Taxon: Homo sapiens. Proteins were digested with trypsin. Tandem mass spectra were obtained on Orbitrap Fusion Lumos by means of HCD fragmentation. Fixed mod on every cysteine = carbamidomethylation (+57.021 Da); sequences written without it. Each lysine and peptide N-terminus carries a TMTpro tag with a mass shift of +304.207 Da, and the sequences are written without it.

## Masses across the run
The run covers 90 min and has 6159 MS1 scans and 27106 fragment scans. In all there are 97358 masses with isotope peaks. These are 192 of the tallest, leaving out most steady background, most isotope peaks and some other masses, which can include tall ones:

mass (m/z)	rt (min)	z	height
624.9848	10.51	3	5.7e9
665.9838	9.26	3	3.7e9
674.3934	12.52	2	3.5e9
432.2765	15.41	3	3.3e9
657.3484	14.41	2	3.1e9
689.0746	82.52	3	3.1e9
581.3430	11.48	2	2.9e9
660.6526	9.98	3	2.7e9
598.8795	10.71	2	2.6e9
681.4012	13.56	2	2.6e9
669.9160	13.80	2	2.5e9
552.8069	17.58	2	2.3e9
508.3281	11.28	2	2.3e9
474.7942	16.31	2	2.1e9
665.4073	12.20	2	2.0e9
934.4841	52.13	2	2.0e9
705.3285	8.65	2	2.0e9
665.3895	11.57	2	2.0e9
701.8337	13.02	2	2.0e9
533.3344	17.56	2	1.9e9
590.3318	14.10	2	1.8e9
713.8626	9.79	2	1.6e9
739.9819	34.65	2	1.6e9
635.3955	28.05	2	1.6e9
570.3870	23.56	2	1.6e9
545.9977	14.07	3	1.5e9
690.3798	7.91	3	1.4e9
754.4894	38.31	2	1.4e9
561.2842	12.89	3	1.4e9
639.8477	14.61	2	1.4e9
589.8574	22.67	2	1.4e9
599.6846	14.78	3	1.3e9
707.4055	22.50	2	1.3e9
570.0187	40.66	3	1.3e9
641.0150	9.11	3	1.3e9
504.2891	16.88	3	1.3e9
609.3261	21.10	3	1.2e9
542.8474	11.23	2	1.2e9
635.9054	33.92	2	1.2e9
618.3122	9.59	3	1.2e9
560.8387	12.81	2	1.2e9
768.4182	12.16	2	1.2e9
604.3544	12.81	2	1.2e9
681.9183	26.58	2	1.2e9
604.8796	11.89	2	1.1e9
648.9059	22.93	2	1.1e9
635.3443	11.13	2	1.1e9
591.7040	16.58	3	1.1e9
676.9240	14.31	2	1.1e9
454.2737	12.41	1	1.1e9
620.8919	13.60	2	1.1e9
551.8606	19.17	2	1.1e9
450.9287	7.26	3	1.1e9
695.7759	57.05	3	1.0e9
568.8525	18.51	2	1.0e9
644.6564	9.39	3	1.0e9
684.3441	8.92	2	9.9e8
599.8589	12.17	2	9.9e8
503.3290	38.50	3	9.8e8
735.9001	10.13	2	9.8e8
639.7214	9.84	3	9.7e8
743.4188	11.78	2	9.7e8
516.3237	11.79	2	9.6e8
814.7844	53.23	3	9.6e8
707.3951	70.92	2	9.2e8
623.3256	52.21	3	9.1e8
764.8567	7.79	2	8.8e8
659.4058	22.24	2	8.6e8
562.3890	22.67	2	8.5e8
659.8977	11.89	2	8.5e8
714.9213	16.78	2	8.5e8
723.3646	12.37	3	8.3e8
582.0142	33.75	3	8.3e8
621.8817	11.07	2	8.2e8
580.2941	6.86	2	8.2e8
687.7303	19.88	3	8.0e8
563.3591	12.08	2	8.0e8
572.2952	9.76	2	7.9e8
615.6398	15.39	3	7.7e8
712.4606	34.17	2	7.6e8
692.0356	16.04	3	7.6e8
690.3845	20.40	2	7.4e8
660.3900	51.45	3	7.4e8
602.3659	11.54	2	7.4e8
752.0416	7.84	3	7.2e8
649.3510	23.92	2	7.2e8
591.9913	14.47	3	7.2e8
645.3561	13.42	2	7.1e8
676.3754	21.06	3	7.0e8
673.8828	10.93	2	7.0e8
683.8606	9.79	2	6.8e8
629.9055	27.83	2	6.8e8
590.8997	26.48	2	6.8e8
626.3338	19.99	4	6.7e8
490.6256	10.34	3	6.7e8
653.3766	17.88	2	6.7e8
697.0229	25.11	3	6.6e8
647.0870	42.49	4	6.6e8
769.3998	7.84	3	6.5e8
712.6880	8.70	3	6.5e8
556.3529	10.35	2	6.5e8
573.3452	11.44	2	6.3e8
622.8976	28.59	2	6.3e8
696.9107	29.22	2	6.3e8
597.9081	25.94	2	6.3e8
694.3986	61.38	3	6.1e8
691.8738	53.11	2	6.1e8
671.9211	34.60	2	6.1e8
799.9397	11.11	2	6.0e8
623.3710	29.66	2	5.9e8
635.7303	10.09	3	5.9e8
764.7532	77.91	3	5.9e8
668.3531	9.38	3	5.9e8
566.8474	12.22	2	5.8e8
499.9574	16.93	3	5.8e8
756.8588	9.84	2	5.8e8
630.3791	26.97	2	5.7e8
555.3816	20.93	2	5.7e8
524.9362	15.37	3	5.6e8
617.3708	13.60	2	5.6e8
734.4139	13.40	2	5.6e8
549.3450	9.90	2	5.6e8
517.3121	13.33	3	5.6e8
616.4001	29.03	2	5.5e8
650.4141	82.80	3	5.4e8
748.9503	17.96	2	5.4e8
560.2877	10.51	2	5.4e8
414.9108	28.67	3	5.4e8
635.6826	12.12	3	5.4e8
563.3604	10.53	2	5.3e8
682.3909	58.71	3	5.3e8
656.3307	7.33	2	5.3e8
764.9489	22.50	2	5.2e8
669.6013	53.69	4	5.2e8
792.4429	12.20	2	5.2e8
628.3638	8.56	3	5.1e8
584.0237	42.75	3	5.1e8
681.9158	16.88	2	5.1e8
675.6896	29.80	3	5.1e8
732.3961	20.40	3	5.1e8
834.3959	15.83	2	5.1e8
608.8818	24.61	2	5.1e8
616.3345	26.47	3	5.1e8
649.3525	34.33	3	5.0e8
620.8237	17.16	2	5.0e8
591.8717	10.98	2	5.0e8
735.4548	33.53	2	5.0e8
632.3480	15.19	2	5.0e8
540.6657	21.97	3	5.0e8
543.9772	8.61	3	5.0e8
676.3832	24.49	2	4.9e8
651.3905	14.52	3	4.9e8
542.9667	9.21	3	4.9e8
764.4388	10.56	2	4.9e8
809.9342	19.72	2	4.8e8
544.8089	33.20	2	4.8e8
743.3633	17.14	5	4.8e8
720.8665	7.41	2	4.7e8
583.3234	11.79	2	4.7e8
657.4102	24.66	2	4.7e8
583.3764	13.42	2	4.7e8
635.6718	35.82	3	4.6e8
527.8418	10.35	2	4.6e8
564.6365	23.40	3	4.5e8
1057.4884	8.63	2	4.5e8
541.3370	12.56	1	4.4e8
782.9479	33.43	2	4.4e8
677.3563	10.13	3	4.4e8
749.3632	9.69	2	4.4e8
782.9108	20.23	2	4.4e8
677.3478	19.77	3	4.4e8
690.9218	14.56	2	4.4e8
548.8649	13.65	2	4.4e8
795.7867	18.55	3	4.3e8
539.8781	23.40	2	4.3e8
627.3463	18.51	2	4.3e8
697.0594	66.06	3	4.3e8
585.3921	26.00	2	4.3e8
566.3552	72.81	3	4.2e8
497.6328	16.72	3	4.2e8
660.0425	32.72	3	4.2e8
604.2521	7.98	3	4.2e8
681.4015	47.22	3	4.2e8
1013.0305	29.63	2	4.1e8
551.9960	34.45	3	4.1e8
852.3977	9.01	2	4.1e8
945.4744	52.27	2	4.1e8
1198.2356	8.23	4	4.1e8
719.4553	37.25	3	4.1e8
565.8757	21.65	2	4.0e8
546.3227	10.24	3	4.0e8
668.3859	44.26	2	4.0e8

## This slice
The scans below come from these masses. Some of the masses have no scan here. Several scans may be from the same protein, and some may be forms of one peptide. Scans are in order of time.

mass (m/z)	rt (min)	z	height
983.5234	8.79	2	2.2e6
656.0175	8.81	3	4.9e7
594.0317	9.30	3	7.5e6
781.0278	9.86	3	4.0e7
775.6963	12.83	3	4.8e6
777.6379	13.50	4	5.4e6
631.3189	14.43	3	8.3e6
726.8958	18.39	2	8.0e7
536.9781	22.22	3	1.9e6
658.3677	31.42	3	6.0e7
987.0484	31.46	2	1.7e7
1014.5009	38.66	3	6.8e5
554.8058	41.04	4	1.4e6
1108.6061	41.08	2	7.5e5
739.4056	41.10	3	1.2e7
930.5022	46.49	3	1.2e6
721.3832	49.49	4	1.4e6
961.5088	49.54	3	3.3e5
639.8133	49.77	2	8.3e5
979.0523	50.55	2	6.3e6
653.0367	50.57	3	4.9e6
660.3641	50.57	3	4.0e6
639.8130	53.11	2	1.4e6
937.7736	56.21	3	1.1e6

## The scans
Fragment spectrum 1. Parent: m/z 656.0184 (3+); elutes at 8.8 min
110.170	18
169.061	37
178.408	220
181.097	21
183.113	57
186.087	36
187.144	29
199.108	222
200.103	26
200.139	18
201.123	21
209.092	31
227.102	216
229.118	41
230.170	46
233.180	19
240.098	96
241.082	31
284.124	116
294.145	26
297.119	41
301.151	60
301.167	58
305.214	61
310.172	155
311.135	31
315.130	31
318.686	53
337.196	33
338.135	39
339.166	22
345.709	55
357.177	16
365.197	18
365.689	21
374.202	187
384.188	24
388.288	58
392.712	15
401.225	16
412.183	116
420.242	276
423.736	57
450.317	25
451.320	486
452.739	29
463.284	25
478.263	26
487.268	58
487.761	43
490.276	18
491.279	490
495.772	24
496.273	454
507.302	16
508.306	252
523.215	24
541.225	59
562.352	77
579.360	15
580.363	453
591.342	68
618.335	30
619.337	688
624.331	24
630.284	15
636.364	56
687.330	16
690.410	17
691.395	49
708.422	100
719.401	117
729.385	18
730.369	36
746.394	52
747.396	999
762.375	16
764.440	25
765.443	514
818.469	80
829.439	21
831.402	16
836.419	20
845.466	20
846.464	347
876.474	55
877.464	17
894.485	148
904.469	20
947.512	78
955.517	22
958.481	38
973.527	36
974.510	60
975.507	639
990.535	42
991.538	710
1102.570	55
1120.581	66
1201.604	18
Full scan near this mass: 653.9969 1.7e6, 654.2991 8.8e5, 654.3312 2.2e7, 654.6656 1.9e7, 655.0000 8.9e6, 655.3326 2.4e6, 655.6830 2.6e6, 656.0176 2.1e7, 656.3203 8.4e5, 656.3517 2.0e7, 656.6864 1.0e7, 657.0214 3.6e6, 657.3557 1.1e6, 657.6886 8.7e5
Top hit: DAQQVEPEGQEK 99%
Peak labels:
GQ internal 186.09
EP-CO internal 199.11
AQ internal 200.10
VE-CO internal 201.12
EP-H2O internal 209.09
EP internal 227.10
VE internal 229.12
PEG internal 284.12
EGQ-H2O internal 297.12
intact tag 305.21
EGQ internal 315.13
QVE-H2O internal 339.17
y3-H2O++ 345.71
QVE internal 357.18
PEGQ internal 412.18
b1+ 420.24
y1+ 451.32
a2+ 463.28
y6-H2O++ 487.27
y6-NH3++ 487.76
b2+ 491.28
y6++ 496.27
PEGQE internal 541.23
y2-H2O+ 562.35
y2+ 580.36
a3+ 591.34
b3+ 619.34
y3-H2O+ 690.41
y3-NH3+ 691.40
y3+ 708.42
a4+ 719.40
b4-H2O+ 729.39
b4-NH3+ 730.37
b4+ 747.40
y4+ 765.44
a5+ 818.47
b5-NH3+ 829.44
b5+ 846.46
y5-H2O+ 876.47
y5-NH3+ 877.46
y5+ 894.49
a6+ 947.51
b6-NH3+ 958.48
y6-H2O+ 973.53
y6-NH3+ 974.51
b6+ 975.51
y6+ 991.54
y7-H2O+ 1102.57
y7+ 1120.58
b8+ 1201.60

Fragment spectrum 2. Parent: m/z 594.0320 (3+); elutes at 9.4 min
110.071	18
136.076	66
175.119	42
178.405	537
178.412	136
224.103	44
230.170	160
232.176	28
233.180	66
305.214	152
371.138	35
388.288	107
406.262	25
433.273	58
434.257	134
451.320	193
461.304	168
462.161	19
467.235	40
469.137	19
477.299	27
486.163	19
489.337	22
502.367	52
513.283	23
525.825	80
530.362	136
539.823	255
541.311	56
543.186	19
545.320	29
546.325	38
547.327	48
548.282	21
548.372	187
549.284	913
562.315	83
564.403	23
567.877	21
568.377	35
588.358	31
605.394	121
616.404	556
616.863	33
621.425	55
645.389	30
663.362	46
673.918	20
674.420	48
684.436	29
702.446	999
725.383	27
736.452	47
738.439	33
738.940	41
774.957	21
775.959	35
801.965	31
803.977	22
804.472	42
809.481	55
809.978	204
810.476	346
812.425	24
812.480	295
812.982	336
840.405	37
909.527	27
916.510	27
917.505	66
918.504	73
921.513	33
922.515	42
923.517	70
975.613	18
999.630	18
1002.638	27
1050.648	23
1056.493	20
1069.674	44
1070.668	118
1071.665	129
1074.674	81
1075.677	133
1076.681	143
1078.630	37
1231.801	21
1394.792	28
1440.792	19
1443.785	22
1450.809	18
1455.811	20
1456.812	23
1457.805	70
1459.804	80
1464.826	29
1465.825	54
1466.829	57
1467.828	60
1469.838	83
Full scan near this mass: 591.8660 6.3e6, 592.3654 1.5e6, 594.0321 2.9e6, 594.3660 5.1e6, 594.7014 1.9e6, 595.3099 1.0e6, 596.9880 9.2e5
Top hit: EDPKPGPK 99%
Peak labels:
intact tag 305.21
a1+ 406.26
b1+ 434.26
y1+ 451.32
y2-H2O+ 530.36
b4++ 539.82
y2+ 548.37
b2+ 549.28
y5++ 567.88
y3+ 605.39
y6++ 616.40
b6++ 616.86
DPK internal 645.39
y7++ 673.92
y4-H2O+ 684.44
y4+ 702.45
a4+ 1050.65
b4+ 1078.63
y6+ 1231.80

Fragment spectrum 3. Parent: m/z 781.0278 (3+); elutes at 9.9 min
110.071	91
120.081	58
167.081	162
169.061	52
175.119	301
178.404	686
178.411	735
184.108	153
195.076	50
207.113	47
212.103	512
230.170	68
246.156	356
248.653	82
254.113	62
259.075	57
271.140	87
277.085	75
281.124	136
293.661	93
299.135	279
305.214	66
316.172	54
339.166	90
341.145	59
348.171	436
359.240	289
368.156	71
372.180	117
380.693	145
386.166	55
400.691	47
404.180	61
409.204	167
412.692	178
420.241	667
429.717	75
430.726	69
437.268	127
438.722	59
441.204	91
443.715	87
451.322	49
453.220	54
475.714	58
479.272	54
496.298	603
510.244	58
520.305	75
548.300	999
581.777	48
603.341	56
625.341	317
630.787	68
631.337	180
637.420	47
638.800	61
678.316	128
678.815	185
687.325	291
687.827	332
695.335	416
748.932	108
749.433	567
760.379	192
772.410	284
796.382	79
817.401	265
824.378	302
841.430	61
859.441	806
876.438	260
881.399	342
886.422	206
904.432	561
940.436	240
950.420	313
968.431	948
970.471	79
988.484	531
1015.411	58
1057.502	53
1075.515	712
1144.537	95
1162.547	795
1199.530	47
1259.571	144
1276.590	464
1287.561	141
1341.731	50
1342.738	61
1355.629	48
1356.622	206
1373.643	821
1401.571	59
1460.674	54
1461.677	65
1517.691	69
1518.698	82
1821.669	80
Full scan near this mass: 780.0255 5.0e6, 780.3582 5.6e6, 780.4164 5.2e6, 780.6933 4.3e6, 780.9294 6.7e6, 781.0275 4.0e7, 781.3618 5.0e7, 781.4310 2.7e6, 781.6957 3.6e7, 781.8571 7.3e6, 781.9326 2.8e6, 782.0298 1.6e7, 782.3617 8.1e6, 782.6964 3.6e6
Top hit: DQM(ox)EGSPNSSESFEHIAR 99%
Peak labels:
immonium H 110.07
immonium F 120.08
y1+ 175.12
PN-CO internal 184.11
PN internal 212.10
y2+ 246.16
y4++ 248.65
M(ox)E-H2O internal 259.08
M(ox)E internal 277.09
SPN-H2O internal 281.12
SPN internal 299.14
intact tag 305.21
y3+ 359.24
SPNS internal 386.17
b1+ 420.24
y4-NH3+ 479.27
y4+ 496.30
a2+ 520.31
b2+ 548.30
y10++ 581.78
y5+ 625.34
b3-CH4SO+ 631.34
y11++ 638.80
y12-NH3++ 678.82
y12++ 687.33
y12++ iso1 687.83
b3+ 695.34
b4-CH4SO+ 760.38
y6+ 772.41
a4+ 796.38
b5-CH4SO+ 817.40
b4+ 824.38
y7-H2O+ 841.43
y7+ 859.44
b5+ 881.40
b6-CH4SO+ 904.43
a6+ 940.44
b6-H2O+ 950.42
b6+ 968.43
y8-H2O+ 970.47
y8+ 988.48
y9-H2O+ 1057.50
y9+ 1075.52
y10-H2O+ 1144.54
y10+ 1162.55
y11-NH3+ 1259.57
y11+ 1276.59
y12-H2O+ 1355.63
y12-NH3+ 1356.62
y12+ 1373.64
y13+ 1460.67
y13+ iso1 1461.68
y14+ 1517.69
y14+ iso1 1518.70

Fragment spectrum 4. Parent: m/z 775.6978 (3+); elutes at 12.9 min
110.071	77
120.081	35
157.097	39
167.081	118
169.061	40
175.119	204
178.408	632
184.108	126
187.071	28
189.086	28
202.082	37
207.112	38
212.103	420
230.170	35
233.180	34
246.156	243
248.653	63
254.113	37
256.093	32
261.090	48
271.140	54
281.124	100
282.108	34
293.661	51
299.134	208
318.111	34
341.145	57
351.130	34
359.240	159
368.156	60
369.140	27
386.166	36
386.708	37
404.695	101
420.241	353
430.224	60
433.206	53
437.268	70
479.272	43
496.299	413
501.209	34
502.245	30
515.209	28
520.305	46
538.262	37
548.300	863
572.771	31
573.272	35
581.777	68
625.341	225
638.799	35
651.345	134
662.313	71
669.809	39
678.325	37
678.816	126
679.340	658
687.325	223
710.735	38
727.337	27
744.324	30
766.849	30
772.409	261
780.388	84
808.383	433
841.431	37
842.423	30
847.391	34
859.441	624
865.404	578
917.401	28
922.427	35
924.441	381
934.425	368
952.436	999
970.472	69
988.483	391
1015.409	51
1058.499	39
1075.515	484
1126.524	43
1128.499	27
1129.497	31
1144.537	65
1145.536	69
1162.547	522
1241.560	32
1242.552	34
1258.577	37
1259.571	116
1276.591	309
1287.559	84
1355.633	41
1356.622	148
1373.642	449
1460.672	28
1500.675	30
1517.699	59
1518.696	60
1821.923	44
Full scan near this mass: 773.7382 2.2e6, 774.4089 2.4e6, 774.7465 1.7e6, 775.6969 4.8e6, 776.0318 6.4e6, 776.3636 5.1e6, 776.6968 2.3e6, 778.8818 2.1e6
Compared with scan 3, this peptide measures about 15.99 Da lighter. Recurring here: scan 3's y10+, y10++, y11+, y11++, y12+, y12++, y13+ and y14+. Moved by the same mass: scan 3's b3+ to 679.34, b4+ to 808.38, b5+ to 865.40, b6+ to 952.44.
Top hit: DQMEGSPNSSESFEHIAR 99%
Peak labels:
immonium H 110.07
immonium F 120.08
EG-H2O internal 169.06
y1+ 175.12
PN-CO internal 184.11
EG internal 187.07
NS internal 202.08
PN internal 212.10
y2+ 246.16
y4++ 248.65
ME internal 261.09
SPN-H2O internal 281.12
SPN internal 299.13
MEG internal 318.11
y3+ 359.24
SPNS internal 386.17
y6++ 386.71
b1+ 420.24
y7++ 430.22
y4-NH3+ 479.27
y4+ 496.30
SFEH internal 501.21
PNSSE internal 515.21
a2+ 520.31
y9++ 538.26
b2+ 548.30
y10-H2O++ 572.77
y10-H2O++ iso1 573.27
y10++ 581.78
y5+ 625.34
y11++ 638.80
a3+ 651.35
b3-NH3+ 662.31
y12-H2O++ 678.33
y12-NH3++ 678.82
b3+ 679.34
y12++ 687.33
y6+ 772.41
a4+ 780.39
b4+ 808.38
y7-H2O+ 841.43
b5-H2O+ 847.39
y7+ 859.44
b5+ 865.40
a6+ 924.44
b6-H2O+ 934.43
b6+ 952.44
y8-H2O+ 970.47
y8+ 988.48
y9+ 1075.52
y10-H2O+ 1144.54
y10-H2O+ iso1 1145.54
y10+ 1162.55
y11-H2O+ 1258.58
y11-NH3+ 1259.57
y11+ 1276.59
y12-H2O+ 1355.63
y12-NH3+ 1356.62
y12+ 1373.64
y13+ 1460.67
y14-NH3+ 1500.68
y14+ 1517.70
y14+ iso1 1518.70

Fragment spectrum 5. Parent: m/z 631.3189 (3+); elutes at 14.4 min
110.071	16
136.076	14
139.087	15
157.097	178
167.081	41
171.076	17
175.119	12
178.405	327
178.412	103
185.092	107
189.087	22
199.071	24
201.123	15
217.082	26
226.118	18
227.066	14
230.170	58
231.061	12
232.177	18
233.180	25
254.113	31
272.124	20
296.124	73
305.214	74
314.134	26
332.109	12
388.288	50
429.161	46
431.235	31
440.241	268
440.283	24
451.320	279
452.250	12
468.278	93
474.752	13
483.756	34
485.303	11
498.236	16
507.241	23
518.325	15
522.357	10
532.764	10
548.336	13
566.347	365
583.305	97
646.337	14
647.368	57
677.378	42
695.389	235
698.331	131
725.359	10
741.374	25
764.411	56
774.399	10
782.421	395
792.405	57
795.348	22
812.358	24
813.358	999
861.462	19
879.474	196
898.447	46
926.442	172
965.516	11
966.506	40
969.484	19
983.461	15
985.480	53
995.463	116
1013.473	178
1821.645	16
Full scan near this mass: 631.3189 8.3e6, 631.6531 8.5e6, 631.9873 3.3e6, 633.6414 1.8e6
Top hit: YDDDISPSEDK 99%
Peak labels:
immonium Y 136.08
SP-CO internal 157.10
SP-H2O internal 167.08
SP internal 185.09
SE-CO internal 189.09
SE-H2O internal 199.07
IS internal 201.12
SE internal 217.08
DD internal 231.06
SPS-H2O internal 254.11
SPS internal 272.12
PSE-H2O internal 296.12
intact tag 305.21
PSE internal 314.13
SED internal 332.11
PSED internal 429.16
y5-H2O++ 431.24
y5++ 440.24
a1+ 440.28
y1+ 451.32
b1+ 468.28
y6-H2O++ 474.75
y6++ 483.76
y2-H2O+ 548.34
y2+ 566.35
b2+ 583.31
y3-H2O+ 677.38
y3+ 695.39
b3+ 698.33
y4-H2O+ 764.41
y4+ 782.42
b4-H2O+ 795.35
b4+ 813.36
y5-H2O+ 861.46
y5+ 879.47
a5+ 898.45
b5+ 926.44
y6+ 966.51
a6+ 985.48
b6-H2O+ 995.46
b6+ 1013.47

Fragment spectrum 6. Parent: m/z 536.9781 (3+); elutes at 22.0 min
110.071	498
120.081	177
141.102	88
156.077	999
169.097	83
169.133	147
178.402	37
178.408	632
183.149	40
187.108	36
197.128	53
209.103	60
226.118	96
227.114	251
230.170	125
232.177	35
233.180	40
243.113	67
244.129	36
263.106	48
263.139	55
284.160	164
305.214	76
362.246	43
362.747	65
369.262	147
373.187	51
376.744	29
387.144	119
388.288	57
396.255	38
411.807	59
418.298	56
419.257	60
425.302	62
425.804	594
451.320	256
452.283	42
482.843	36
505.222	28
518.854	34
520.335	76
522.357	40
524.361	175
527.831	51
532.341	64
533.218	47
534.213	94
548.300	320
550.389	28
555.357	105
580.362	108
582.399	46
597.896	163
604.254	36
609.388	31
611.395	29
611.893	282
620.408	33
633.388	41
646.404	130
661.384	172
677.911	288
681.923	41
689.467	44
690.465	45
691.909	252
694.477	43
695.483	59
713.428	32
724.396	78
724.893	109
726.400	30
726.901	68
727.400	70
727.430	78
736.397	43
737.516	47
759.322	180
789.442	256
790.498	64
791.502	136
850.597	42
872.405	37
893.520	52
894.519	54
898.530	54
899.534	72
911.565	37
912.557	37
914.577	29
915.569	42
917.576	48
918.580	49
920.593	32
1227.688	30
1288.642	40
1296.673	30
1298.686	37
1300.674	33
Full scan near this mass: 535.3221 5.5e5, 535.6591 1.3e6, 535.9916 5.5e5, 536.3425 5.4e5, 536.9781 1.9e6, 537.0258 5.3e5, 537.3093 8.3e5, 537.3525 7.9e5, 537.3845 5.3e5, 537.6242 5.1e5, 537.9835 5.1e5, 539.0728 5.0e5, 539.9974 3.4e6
Top hit: KLPQFCAH 98%
Peak labels:
immonium H 110.07
immonium F 120.08
y1+ 156.08
y2-H2O+ 209.10
y2+ 227.11
intact tag 305.21
b1++ 369.26
PQF internal 373.19
y3+ 387.14
b2++ 425.80
PQFC internal 533.22
y4+ 534.21
PQFCA internal 604.25
b5++ 611.89
b6++ 691.91
b7++ 727.43
b1+ 737.52
y6+ 759.32
b2+ 850.60
y7+ 872.41

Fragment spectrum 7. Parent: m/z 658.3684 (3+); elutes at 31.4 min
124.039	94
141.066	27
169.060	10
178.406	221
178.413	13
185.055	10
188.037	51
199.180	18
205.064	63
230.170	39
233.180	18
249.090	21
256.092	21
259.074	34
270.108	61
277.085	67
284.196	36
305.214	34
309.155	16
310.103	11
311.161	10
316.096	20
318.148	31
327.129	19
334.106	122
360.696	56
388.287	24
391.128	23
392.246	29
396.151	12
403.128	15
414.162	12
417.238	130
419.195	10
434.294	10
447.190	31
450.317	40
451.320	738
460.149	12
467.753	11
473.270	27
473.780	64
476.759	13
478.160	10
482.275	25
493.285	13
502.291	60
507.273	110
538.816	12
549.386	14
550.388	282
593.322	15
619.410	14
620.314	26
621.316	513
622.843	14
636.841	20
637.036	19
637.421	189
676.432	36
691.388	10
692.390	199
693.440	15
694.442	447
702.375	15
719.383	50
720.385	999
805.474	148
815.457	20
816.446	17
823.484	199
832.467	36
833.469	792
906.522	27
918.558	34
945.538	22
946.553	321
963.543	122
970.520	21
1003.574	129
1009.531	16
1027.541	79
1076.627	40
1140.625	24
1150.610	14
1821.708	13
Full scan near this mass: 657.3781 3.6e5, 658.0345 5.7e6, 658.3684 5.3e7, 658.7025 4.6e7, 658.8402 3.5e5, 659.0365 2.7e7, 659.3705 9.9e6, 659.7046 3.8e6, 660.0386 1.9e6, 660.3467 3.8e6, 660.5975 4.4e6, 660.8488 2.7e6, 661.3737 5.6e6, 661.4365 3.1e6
Top hit: SDNVLLGM(ox)EGSVK 99%
Peak labels:
GM(ox) internal 205.06
M(ox)E-CO internal 249.09
M(ox)E-H2O internal 259.07
M(ox)E internal 277.09
LLG internal 284.20
intact tag 305.21
GM(ox)E-H2O internal 316.10
LGM(ox) internal 318.15
GM(ox)E internal 334.11
GM(ox)EG internal 391.13
b1+ 392.25
y1-NH3+ 434.29
LGM(ox)E internal 447.19
y1+ 451.32
y6-H2O++ 476.76
b2+ 507.27
y2+ 550.39
a3+ 593.32
y3-H2O+ 619.41
b3+ 621.32
parent-CH4SO+++ 637.04
y3+ 637.42
y4-H2O+ 676.43
a4+ 692.39
y4+ 694.44
b4-H2O+ 702.38
b4+ 720.39
y5-H2O+ 805.47
b5-H2O+ 815.46
b5-NH3+ 816.45
y5+ 823.48
b5+ 833.47
y6-CH4SO+ 906.52
a6+ 918.56
b6+ 946.55
y7-CH4SO+ 963.54
y6+ 970.52
b7+ 1003.57
y7-H2O+ 1009.53
y7+ 1027.54
y8-CH4SO+ 1076.63
y8+ 1140.63
b8+ 1150.61

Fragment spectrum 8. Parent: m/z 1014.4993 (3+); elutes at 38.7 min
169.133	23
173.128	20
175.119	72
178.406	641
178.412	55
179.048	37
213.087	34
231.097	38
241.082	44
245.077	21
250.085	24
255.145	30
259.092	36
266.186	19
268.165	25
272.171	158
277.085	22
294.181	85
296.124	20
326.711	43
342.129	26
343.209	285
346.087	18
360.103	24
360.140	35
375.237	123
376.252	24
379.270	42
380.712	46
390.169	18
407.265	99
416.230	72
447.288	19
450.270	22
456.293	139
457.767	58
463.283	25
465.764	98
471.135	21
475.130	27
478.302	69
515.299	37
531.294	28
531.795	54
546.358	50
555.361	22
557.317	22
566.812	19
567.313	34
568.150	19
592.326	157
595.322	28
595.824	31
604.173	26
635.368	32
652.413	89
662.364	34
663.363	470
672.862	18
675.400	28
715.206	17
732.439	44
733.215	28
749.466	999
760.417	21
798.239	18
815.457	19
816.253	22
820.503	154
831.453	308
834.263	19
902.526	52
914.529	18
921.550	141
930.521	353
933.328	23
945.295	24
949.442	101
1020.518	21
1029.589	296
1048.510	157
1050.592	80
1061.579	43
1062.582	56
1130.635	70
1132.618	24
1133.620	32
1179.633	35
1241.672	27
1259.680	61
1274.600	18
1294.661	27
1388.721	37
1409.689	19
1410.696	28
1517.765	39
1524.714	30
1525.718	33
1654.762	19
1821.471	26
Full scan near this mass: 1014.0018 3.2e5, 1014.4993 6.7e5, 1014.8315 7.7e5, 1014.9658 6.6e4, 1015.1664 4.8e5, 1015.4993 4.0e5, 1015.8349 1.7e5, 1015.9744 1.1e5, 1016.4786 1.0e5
Top hit: GTEAPAVVTEEEDDDEETAPPVIAPR 99%
Peak labels:
y1+ 175.12
TE-H2O internal 213.09
TE internal 231.10
EE-H2O internal 241.08
ED internal 245.08
y2-NH3+ 255.15
EE internal 259.09
PAV internal 268.17
y2+ 272.17
PPV internal 294.18
y6++ 326.71
TEE-H2O internal 342.13
y3+ 343.21
DDD internal 346.09
EDD internal 360.10
TEE internal 360.14
y7++ 375.24
PPVI internal 407.27
y4+ 456.29
b2+ 463.28
EDDD internal 475.13
PPVIA internal 478.30
y5+ 555.36
b3+ 592.33
a4+ 635.37
y6+ 652.41
b4+ 663.36
y7-NH3+ 732.44
y7+ 749.47
b5+ 760.42
y8+ 820.50
b6+ 831.45
a7+ 902.53
y9+ 921.55
b7+ 930.52
b8+ 1029.59
y10+ 1050.59
b9+ 1130.64
y11+ 1179.63
b10-H2O+ 1241.67
b10+ 1259.68
y12+ 1294.66
b11+ 1388.72
y13+ 1409.69
y13+ iso1 1410.70
b12+ 1517.77
y14+ 1524.71
y14+ iso1 1525.72

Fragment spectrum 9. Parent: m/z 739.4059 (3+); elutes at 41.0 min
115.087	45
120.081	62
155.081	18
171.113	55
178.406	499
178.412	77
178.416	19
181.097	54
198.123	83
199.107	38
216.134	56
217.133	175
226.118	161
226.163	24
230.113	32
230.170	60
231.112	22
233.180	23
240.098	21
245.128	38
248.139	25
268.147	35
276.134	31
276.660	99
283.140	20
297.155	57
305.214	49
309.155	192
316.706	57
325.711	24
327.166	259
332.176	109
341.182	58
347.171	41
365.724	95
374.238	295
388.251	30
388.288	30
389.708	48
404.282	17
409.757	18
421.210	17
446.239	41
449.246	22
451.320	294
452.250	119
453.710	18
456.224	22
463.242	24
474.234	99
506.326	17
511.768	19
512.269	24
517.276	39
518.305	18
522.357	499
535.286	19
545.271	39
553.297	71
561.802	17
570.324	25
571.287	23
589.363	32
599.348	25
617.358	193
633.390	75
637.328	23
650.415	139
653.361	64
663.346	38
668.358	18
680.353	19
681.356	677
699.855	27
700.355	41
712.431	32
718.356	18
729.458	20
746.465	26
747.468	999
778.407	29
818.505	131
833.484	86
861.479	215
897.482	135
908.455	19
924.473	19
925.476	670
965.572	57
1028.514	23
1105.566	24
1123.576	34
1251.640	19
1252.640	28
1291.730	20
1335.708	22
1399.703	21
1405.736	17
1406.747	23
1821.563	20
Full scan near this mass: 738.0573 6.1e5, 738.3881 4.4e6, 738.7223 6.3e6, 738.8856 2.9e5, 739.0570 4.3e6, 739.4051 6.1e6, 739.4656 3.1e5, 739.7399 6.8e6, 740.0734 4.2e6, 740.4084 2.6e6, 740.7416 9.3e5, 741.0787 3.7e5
Top hit: M(ox)TQPFPTQFAPQAK 99%
Peak labels:
immonium F 120.08
PT-CO internal 171.11
PT-H2O internal 181.10
QP-CO internal 198.12
PT internal 199.11
PF-CO internal 217.13
QP internal 226.12
y1++ 226.16
TQ internal 230.11
PF internal 245.13
QF-CO internal 248.14
QF internal 276.13
APQ internal 297.16
intact tag 305.21
TQP-H2O internal 309.16
y3++ 325.71
TQP internal 327.17
QFA internal 347.17
y4-NH3++ 365.72
y4++ 374.24
y5++ 409.76
y1+ 451.32
b1+ 452.25
TQPF internal 474.23
y2+ 522.36
b2-H2O+ 535.29
PTQFA internal 545.27
b2+ 553.30
PFPTQ internal 571.29
b3-CH4SO+ 617.36
y3-NH3+ 633.39
y3+ 650.42
a3+ 653.36
b3-H2O+ 663.35
b3+ 681.36
PFPTQF internal 718.36
y4-H2O+ 729.46
y4+ 747.47
b4+ 778.41
y5+ 818.51
b5-CH4SO+ 861.48
a5+ 897.48
b5-NH3+ 908.46
b5+ 925.48
y6+ 965.57
b7-H2O+ 1105.57
b7+ 1123.58
b8+ 1251.64
b8+ iso1 1252.64
y9+ 1291.73
b10-CH4SO+ 1405.74
b10-CH4SO+ iso1 1406.75

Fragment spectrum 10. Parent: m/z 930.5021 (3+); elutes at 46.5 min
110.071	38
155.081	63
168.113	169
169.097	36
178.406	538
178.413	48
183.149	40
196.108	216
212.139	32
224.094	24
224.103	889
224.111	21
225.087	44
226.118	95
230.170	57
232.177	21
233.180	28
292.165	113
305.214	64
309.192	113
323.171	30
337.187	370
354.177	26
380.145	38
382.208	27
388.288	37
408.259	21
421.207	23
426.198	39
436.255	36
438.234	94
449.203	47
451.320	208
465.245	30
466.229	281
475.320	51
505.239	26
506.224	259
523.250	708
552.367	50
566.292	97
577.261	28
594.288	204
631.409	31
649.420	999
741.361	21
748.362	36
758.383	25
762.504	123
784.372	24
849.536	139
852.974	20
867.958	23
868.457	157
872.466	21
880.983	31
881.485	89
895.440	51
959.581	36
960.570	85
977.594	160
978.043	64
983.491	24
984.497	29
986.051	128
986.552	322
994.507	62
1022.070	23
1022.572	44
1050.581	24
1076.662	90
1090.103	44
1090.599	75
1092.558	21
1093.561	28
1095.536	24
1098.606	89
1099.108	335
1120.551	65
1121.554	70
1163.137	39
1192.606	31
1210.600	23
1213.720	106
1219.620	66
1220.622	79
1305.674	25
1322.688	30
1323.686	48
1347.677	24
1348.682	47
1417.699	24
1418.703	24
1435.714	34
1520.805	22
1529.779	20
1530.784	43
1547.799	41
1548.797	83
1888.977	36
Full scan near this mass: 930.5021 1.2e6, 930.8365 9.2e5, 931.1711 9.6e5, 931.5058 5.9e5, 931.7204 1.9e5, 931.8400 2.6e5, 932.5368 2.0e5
Top hit: no confident match

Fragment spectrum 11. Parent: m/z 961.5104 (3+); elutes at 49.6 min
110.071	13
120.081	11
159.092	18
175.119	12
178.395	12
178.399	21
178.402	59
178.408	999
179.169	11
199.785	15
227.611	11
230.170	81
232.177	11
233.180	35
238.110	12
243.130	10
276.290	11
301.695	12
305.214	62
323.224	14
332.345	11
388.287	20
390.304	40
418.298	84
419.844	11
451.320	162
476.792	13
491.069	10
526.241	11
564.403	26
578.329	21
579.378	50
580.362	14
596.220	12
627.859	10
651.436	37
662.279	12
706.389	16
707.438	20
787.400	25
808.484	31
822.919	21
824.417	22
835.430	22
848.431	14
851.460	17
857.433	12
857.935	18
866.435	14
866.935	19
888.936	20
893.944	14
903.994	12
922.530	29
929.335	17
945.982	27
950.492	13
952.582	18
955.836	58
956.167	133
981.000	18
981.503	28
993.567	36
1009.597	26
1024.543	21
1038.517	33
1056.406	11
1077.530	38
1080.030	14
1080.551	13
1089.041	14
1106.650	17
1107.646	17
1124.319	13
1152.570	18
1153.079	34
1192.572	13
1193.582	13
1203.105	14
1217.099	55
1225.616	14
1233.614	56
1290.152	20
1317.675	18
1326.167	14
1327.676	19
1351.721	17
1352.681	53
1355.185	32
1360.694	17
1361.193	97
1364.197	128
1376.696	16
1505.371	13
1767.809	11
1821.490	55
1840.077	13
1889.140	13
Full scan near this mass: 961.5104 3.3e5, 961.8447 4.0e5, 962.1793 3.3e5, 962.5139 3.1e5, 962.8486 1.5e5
Top hit: LCQENQWLRDELANTQQK 99%
Peak labels:
immonium W 159.09
intact tag 305.21
a1+ 390.30
b1+ 418.30
y1+ 451.32
b2+ 578.33
y2+ 579.38
b3+ 706.39
y3+ 707.44
y4+ 808.48
b10++ 824.42
b4+ 835.43
b11++ 888.94
y5+ 922.53
parent-NH3+++ 955.84
parent-NH3+++ iso1 956.17
b13++ 981.00
b13++ iso1 981.50
y6+ 993.57
y14++ 1024.54
b6+ 1077.53
b15-NH3++ 1080.03
y15-NH3++ 1080.55
y7+ 1106.65
y7+ iso1 1107.65
b16++ 1152.57
b16++ iso1 1153.08
b8+ 1376.70

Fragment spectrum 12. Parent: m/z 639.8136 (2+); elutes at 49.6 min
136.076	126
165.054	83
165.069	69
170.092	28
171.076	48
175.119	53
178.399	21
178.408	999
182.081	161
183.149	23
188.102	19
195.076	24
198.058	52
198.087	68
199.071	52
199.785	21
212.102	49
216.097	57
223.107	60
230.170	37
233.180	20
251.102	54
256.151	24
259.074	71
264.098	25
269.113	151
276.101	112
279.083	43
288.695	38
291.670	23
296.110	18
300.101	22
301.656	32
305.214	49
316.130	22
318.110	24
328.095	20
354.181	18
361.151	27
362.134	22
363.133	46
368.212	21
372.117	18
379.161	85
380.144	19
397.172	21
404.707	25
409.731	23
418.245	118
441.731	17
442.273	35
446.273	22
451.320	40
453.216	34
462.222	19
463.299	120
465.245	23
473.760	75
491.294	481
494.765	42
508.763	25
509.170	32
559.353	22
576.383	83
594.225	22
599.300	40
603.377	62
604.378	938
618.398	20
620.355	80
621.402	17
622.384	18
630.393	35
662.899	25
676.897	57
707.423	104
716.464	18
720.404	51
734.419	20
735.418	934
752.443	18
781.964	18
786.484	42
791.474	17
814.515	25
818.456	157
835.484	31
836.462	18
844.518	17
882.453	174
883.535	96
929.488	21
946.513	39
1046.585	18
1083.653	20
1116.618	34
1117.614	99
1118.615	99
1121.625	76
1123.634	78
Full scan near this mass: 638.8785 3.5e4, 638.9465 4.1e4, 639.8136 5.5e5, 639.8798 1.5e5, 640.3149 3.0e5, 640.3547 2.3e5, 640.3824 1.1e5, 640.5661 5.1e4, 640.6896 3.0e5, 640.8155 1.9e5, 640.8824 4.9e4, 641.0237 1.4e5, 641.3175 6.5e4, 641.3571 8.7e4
Top hit: WLMM(ox)QSY 99%
Peak labels:
immonium Y 136.08
y1+ 182.08
QS-CO internal 188.10
QS-H2O internal 198.09
QS internal 216.10
y2-H2O+ 251.10
y2+ 269.11
M(ox)Q internal 276.10
MM(ox) internal 279.08
intact tag 305.21
M(ox)QS internal 363.13
y3-H2O+ 379.16
y3-NH3+ 380.14
y3+ 397.17
a1+ 463.30
b1+ 491.29
a2+ 576.38
b2+ 604.38
a3+ 707.42
b3+ 735.42
b4-CH4SO+ 818.46
b4+ 882.45
b5-CH4SO+ 946.51

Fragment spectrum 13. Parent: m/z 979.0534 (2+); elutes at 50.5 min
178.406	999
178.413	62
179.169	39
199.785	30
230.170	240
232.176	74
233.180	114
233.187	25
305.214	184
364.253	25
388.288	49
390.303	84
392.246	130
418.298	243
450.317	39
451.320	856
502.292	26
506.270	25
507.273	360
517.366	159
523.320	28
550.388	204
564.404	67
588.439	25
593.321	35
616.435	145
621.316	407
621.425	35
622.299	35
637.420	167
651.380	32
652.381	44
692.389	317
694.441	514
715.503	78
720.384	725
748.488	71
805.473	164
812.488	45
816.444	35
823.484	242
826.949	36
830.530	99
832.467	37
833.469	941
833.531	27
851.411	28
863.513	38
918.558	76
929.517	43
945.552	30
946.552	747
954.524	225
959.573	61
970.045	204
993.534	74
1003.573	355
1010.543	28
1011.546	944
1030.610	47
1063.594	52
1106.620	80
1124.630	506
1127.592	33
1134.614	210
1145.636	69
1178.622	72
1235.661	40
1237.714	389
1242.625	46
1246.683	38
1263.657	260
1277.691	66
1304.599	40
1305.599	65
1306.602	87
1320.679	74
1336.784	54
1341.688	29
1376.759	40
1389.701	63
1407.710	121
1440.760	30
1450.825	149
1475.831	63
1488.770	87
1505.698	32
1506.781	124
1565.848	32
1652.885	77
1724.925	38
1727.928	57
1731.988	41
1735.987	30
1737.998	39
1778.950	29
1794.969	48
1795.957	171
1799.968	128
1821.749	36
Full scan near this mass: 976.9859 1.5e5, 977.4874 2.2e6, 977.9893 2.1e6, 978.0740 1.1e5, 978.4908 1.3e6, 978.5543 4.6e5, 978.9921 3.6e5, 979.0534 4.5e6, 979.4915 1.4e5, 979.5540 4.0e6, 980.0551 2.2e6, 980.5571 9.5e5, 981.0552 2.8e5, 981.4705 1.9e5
Against scan 7, this peptide measures about 15.99 Da lighter. The peaks in common include scan 7's b5+, b6+, b7+, y1+, y2+, y3+, y4+ and y5+. Shifted by that mass: that scan's b8+ to 1134.61, y6+ to 954.52, y7+ to 1011.55, y8+ to 1124.63.
Top hit: SDNVLLGMEGSVK 99%
Peak labels:
intact tag 305.21
a1+ 364.25
b1+ 392.25
y1+ 451.32
b2+ 507.27
y2+ 550.39
a3+ 593.32
b3+ 621.32
y3+ 637.42
a4+ 692.39
y4+ 694.44
b4+ 720.38
y5-H2O+ 805.47
b5-NH3+ 816.44
y5+ 823.48
b5+ 833.47
a6+ 918.56
b6-NH3+ 929.52
b6+ 946.55
y6+ 954.52
parent-H2O++ 970.05
y7-H2O+ 993.53
b7+ 1003.57
y7+ 1011.55
y8-H2O+ 1106.62
y8+ 1124.63
b8+ 1134.61
a9+ 1235.66
y9+ 1237.71
b9+ 1263.66
b10+ 1320.68
y10+ 1336.78
b11-H2O+ 1389.70
b11+ 1407.71
y11+ 1450.83
b12-H2O+ 1488.77
b12+ 1506.78
y12+ 1565.85

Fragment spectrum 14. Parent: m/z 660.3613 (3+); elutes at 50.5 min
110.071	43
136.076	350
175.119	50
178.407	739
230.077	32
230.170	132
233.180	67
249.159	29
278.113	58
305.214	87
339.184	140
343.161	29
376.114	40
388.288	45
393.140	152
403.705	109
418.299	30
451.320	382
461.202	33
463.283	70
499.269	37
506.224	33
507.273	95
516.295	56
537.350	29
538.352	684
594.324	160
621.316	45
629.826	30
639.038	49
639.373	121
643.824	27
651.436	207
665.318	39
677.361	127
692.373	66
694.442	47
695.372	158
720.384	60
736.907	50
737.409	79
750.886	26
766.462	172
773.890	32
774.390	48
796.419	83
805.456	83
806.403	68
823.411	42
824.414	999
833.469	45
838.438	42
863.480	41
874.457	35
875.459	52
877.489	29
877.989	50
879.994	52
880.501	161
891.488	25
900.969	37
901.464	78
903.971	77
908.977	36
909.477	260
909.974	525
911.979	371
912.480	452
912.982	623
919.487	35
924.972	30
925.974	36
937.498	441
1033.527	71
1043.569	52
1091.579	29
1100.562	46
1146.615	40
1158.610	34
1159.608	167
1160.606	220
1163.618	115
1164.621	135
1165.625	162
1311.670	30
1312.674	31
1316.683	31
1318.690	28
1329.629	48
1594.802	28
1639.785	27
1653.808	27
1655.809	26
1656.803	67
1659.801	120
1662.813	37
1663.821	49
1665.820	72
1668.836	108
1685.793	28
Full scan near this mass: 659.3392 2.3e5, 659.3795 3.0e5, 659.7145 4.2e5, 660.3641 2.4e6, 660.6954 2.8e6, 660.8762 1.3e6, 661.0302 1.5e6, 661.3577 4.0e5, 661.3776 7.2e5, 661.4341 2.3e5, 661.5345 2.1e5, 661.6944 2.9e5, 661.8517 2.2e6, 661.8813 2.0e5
Top hit: SDNVLLGMEGSVK with a sodium ion in place of a proton (+21.982 Da) (unlocalised) 35%; else anything else 65%
Peak labels:
intact tag 305.21
y1+ 451.32
b2+ 507.27
b3+ 621.32
y4+ 694.44
b4+ 720.38
y11++ 736.91
y11++ iso1 737.41
b5+ 833.47
y7+ 1033.53
y8+ 1146.62

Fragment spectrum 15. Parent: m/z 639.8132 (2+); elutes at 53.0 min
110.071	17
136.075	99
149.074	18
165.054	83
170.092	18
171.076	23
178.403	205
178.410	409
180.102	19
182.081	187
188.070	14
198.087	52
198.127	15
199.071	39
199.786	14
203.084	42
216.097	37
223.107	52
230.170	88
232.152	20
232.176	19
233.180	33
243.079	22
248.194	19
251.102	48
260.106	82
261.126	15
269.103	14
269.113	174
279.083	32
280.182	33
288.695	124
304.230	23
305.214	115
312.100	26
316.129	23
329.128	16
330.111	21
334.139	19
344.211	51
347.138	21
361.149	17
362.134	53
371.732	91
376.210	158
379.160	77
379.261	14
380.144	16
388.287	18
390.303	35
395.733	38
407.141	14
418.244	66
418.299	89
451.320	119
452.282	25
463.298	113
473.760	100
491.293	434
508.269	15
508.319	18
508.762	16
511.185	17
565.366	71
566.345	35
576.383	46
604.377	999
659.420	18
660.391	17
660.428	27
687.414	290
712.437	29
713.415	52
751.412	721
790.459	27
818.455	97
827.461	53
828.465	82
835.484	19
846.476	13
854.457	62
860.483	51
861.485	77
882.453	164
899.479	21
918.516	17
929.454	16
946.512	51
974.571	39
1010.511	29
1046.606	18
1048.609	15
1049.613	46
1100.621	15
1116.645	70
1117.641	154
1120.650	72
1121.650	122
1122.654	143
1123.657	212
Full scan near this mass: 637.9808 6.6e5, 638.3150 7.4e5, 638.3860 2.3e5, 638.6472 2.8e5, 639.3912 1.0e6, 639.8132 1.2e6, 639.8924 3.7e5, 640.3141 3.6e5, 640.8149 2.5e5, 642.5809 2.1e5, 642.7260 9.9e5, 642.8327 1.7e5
The same precursor as scan 12, but 3 min later. A modification may sit on another residue here, which would move the fragments between the two sites. Shared peaks include scan 12's b1+, b2+, b4+, y1+ and y2+.
Top hit: WLM(ox)MQSY 99%
Peak labels:
immonium Y 136.08
y1+ 182.08
y2-H2O+ 251.10
y2+ 269.11
intact tag 305.21
MQS-H2O internal 329.13
MQS internal 347.14
y3-H2O+ 379.16
y3-NH3+ 380.14
M(ox)MQ internal 407.14
a1+ 463.30
b1+ 491.29
y4-NH3+ 511.19
a2+ 576.38
b2+ 604.38
b3-CH4SO+ 687.41
b3+ 751.41
b4-CH4SO+ 818.46
a4+ 854.46
b4+ 882.45
b5-CH4SO+ 946.51
b5+ 1010.51

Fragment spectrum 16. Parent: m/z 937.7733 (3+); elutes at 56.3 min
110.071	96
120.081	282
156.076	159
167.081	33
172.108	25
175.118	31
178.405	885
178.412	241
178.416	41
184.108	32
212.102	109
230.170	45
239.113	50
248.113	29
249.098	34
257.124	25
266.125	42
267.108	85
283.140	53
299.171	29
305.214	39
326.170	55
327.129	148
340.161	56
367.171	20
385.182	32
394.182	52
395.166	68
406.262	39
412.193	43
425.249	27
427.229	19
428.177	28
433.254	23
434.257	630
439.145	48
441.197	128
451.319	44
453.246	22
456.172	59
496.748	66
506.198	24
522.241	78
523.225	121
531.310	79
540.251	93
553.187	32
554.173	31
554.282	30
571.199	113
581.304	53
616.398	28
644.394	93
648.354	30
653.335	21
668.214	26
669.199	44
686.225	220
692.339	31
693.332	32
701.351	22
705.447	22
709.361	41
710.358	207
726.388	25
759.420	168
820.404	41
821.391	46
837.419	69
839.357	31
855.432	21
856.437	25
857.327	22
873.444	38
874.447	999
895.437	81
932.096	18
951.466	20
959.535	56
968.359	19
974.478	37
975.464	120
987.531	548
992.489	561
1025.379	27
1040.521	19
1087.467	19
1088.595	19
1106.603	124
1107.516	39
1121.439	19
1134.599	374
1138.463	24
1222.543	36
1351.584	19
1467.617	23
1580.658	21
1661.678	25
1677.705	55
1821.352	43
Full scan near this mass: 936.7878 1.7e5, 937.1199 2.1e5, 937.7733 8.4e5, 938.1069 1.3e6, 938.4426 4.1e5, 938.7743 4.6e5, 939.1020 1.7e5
Top hit: EPLDDLFPNDEDDPGQGIQQQH 99%
Peak labels:
immonium H 110.07
immonium F 120.08
y1+ 156.08
PN-CO internal 184.11
PN internal 212.10
QQ internal 257.12
y2-H2O+ 266.13
y2-NH3+ 267.11
PGQ internal 283.14
QGI internal 299.17
intact tag 305.21
PLD internal 326.17
PND internal 327.13
PGQG internal 340.16
QQQ internal 385.18
y3-H2O+ 394.18
y3-NH3+ 395.17
a1+ 406.26
y3+ 412.19
QGIQ internal 427.23
b1+ 434.26
PLDD internal 441.20
PGQGI internal 453.25
PNDE internal 456.17
y9++ 496.75
y4-H2O+ 522.24
y4-NH3+ 523.23
b2+ 531.31
y4+ 540.25
PLDDL internal 554.28
PNDED internal 571.20
PGQGIQ internal 581.30
a3+ 616.40
b3+ 644.39
y5+ 653.34
PNDEDD internal 686.23
y6-NH3+ 693.33
PLDDLF internal 701.35
y6+ 710.36
b4+ 759.42
y7-NH3+ 821.39
y15++ 839.36
b5-H2O+ 856.44
b5+ 874.45
y8+ 895.44
parent-NH3+++ 932.10
a6+ 959.54
y9-NH3+ 975.46
b6+ 987.53
y9+ 992.49
a7+ 1106.60
y10+ 1107.52
b7+ 1134.60
y11+ 1222.54
y12+ 1351.58
y14+ 1580.66
y15+ 1677.71

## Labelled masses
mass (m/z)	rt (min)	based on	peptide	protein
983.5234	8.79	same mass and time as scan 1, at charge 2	DAQQVEPEGQEK	PRRC2C
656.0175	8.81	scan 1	DAQQVEPEGQEK	PRRC2C
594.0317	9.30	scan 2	EDPKPGPK	PRRC2C
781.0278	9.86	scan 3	DQM(ox)EGSPNSSESFEHIAR	PRRC2C
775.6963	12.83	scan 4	DQMEGSPNSSESFEHIAR	PRRC2C
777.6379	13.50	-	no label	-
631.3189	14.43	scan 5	YDDDISPSEDK	KLC1
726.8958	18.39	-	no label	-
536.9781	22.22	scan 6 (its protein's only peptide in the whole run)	KLPQFCAH	NOP9 (rests on one peptide)
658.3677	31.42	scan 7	SDNVLLGM(ox)EGSVK	PAK2
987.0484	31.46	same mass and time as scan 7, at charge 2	SDNVLLGM(ox)EGSVK	PAK2
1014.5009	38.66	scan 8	GTEAPAVVTEEEDDDEETAPPVIAPR	PAK2
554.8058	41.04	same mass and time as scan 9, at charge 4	M(ox)TQPFPTQFAPQAK	a variant or close relative of PRRC2C
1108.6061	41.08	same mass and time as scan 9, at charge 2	M(ox)TQPFPTQFAPQAK	a variant or close relative of PRRC2C
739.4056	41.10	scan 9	M(ox)TQPFPTQFAPQAK	a variant or close relative of PRRC2C
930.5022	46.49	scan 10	no label	-
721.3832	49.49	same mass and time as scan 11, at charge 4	LCQENQWLRDELANTQQK	KLC1
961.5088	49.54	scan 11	LCQENQWLRDELANTQQK	KLC1
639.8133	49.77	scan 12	WLMM(ox)QSY	PRRC2C
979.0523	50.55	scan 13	SDNVLLGMEGSVK	PAK2
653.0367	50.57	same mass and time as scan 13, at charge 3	SDNVLLGMEGSVK	PAK2
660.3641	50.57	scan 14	SDNVLLGMEGSVK + a sodium ion in place of a proton (+21.982 Da) (site open) (only a guess)	PAK2, if the peptide is right
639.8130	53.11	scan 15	WLM(ox)MQSY	PRRC2C
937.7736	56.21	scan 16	EPLDDLFPNDEDDPGQGIQQQH	KLC1

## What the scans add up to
- Scans 1, 2, 3, 4, 9, 12 and 15: 5 peptides of Protein PRRC2C (PRRC2C, Q9Y520) or of its close relatives.
- Scans 5, 11 and 16: 3 peptides of Kinesin light chain 1 (KLC1, Q07866). These scans cover residues 113-130, 157-167 and 174-195 of its 573 residues.
- Scans 7, 8 and 13: 2 peptides of Serine/threonine-protein kinase PAK 2 (PAK2, Q13177). These scans cover residues 161-186 and 371-383 of its 524 residues. Scan 14 may belong here too.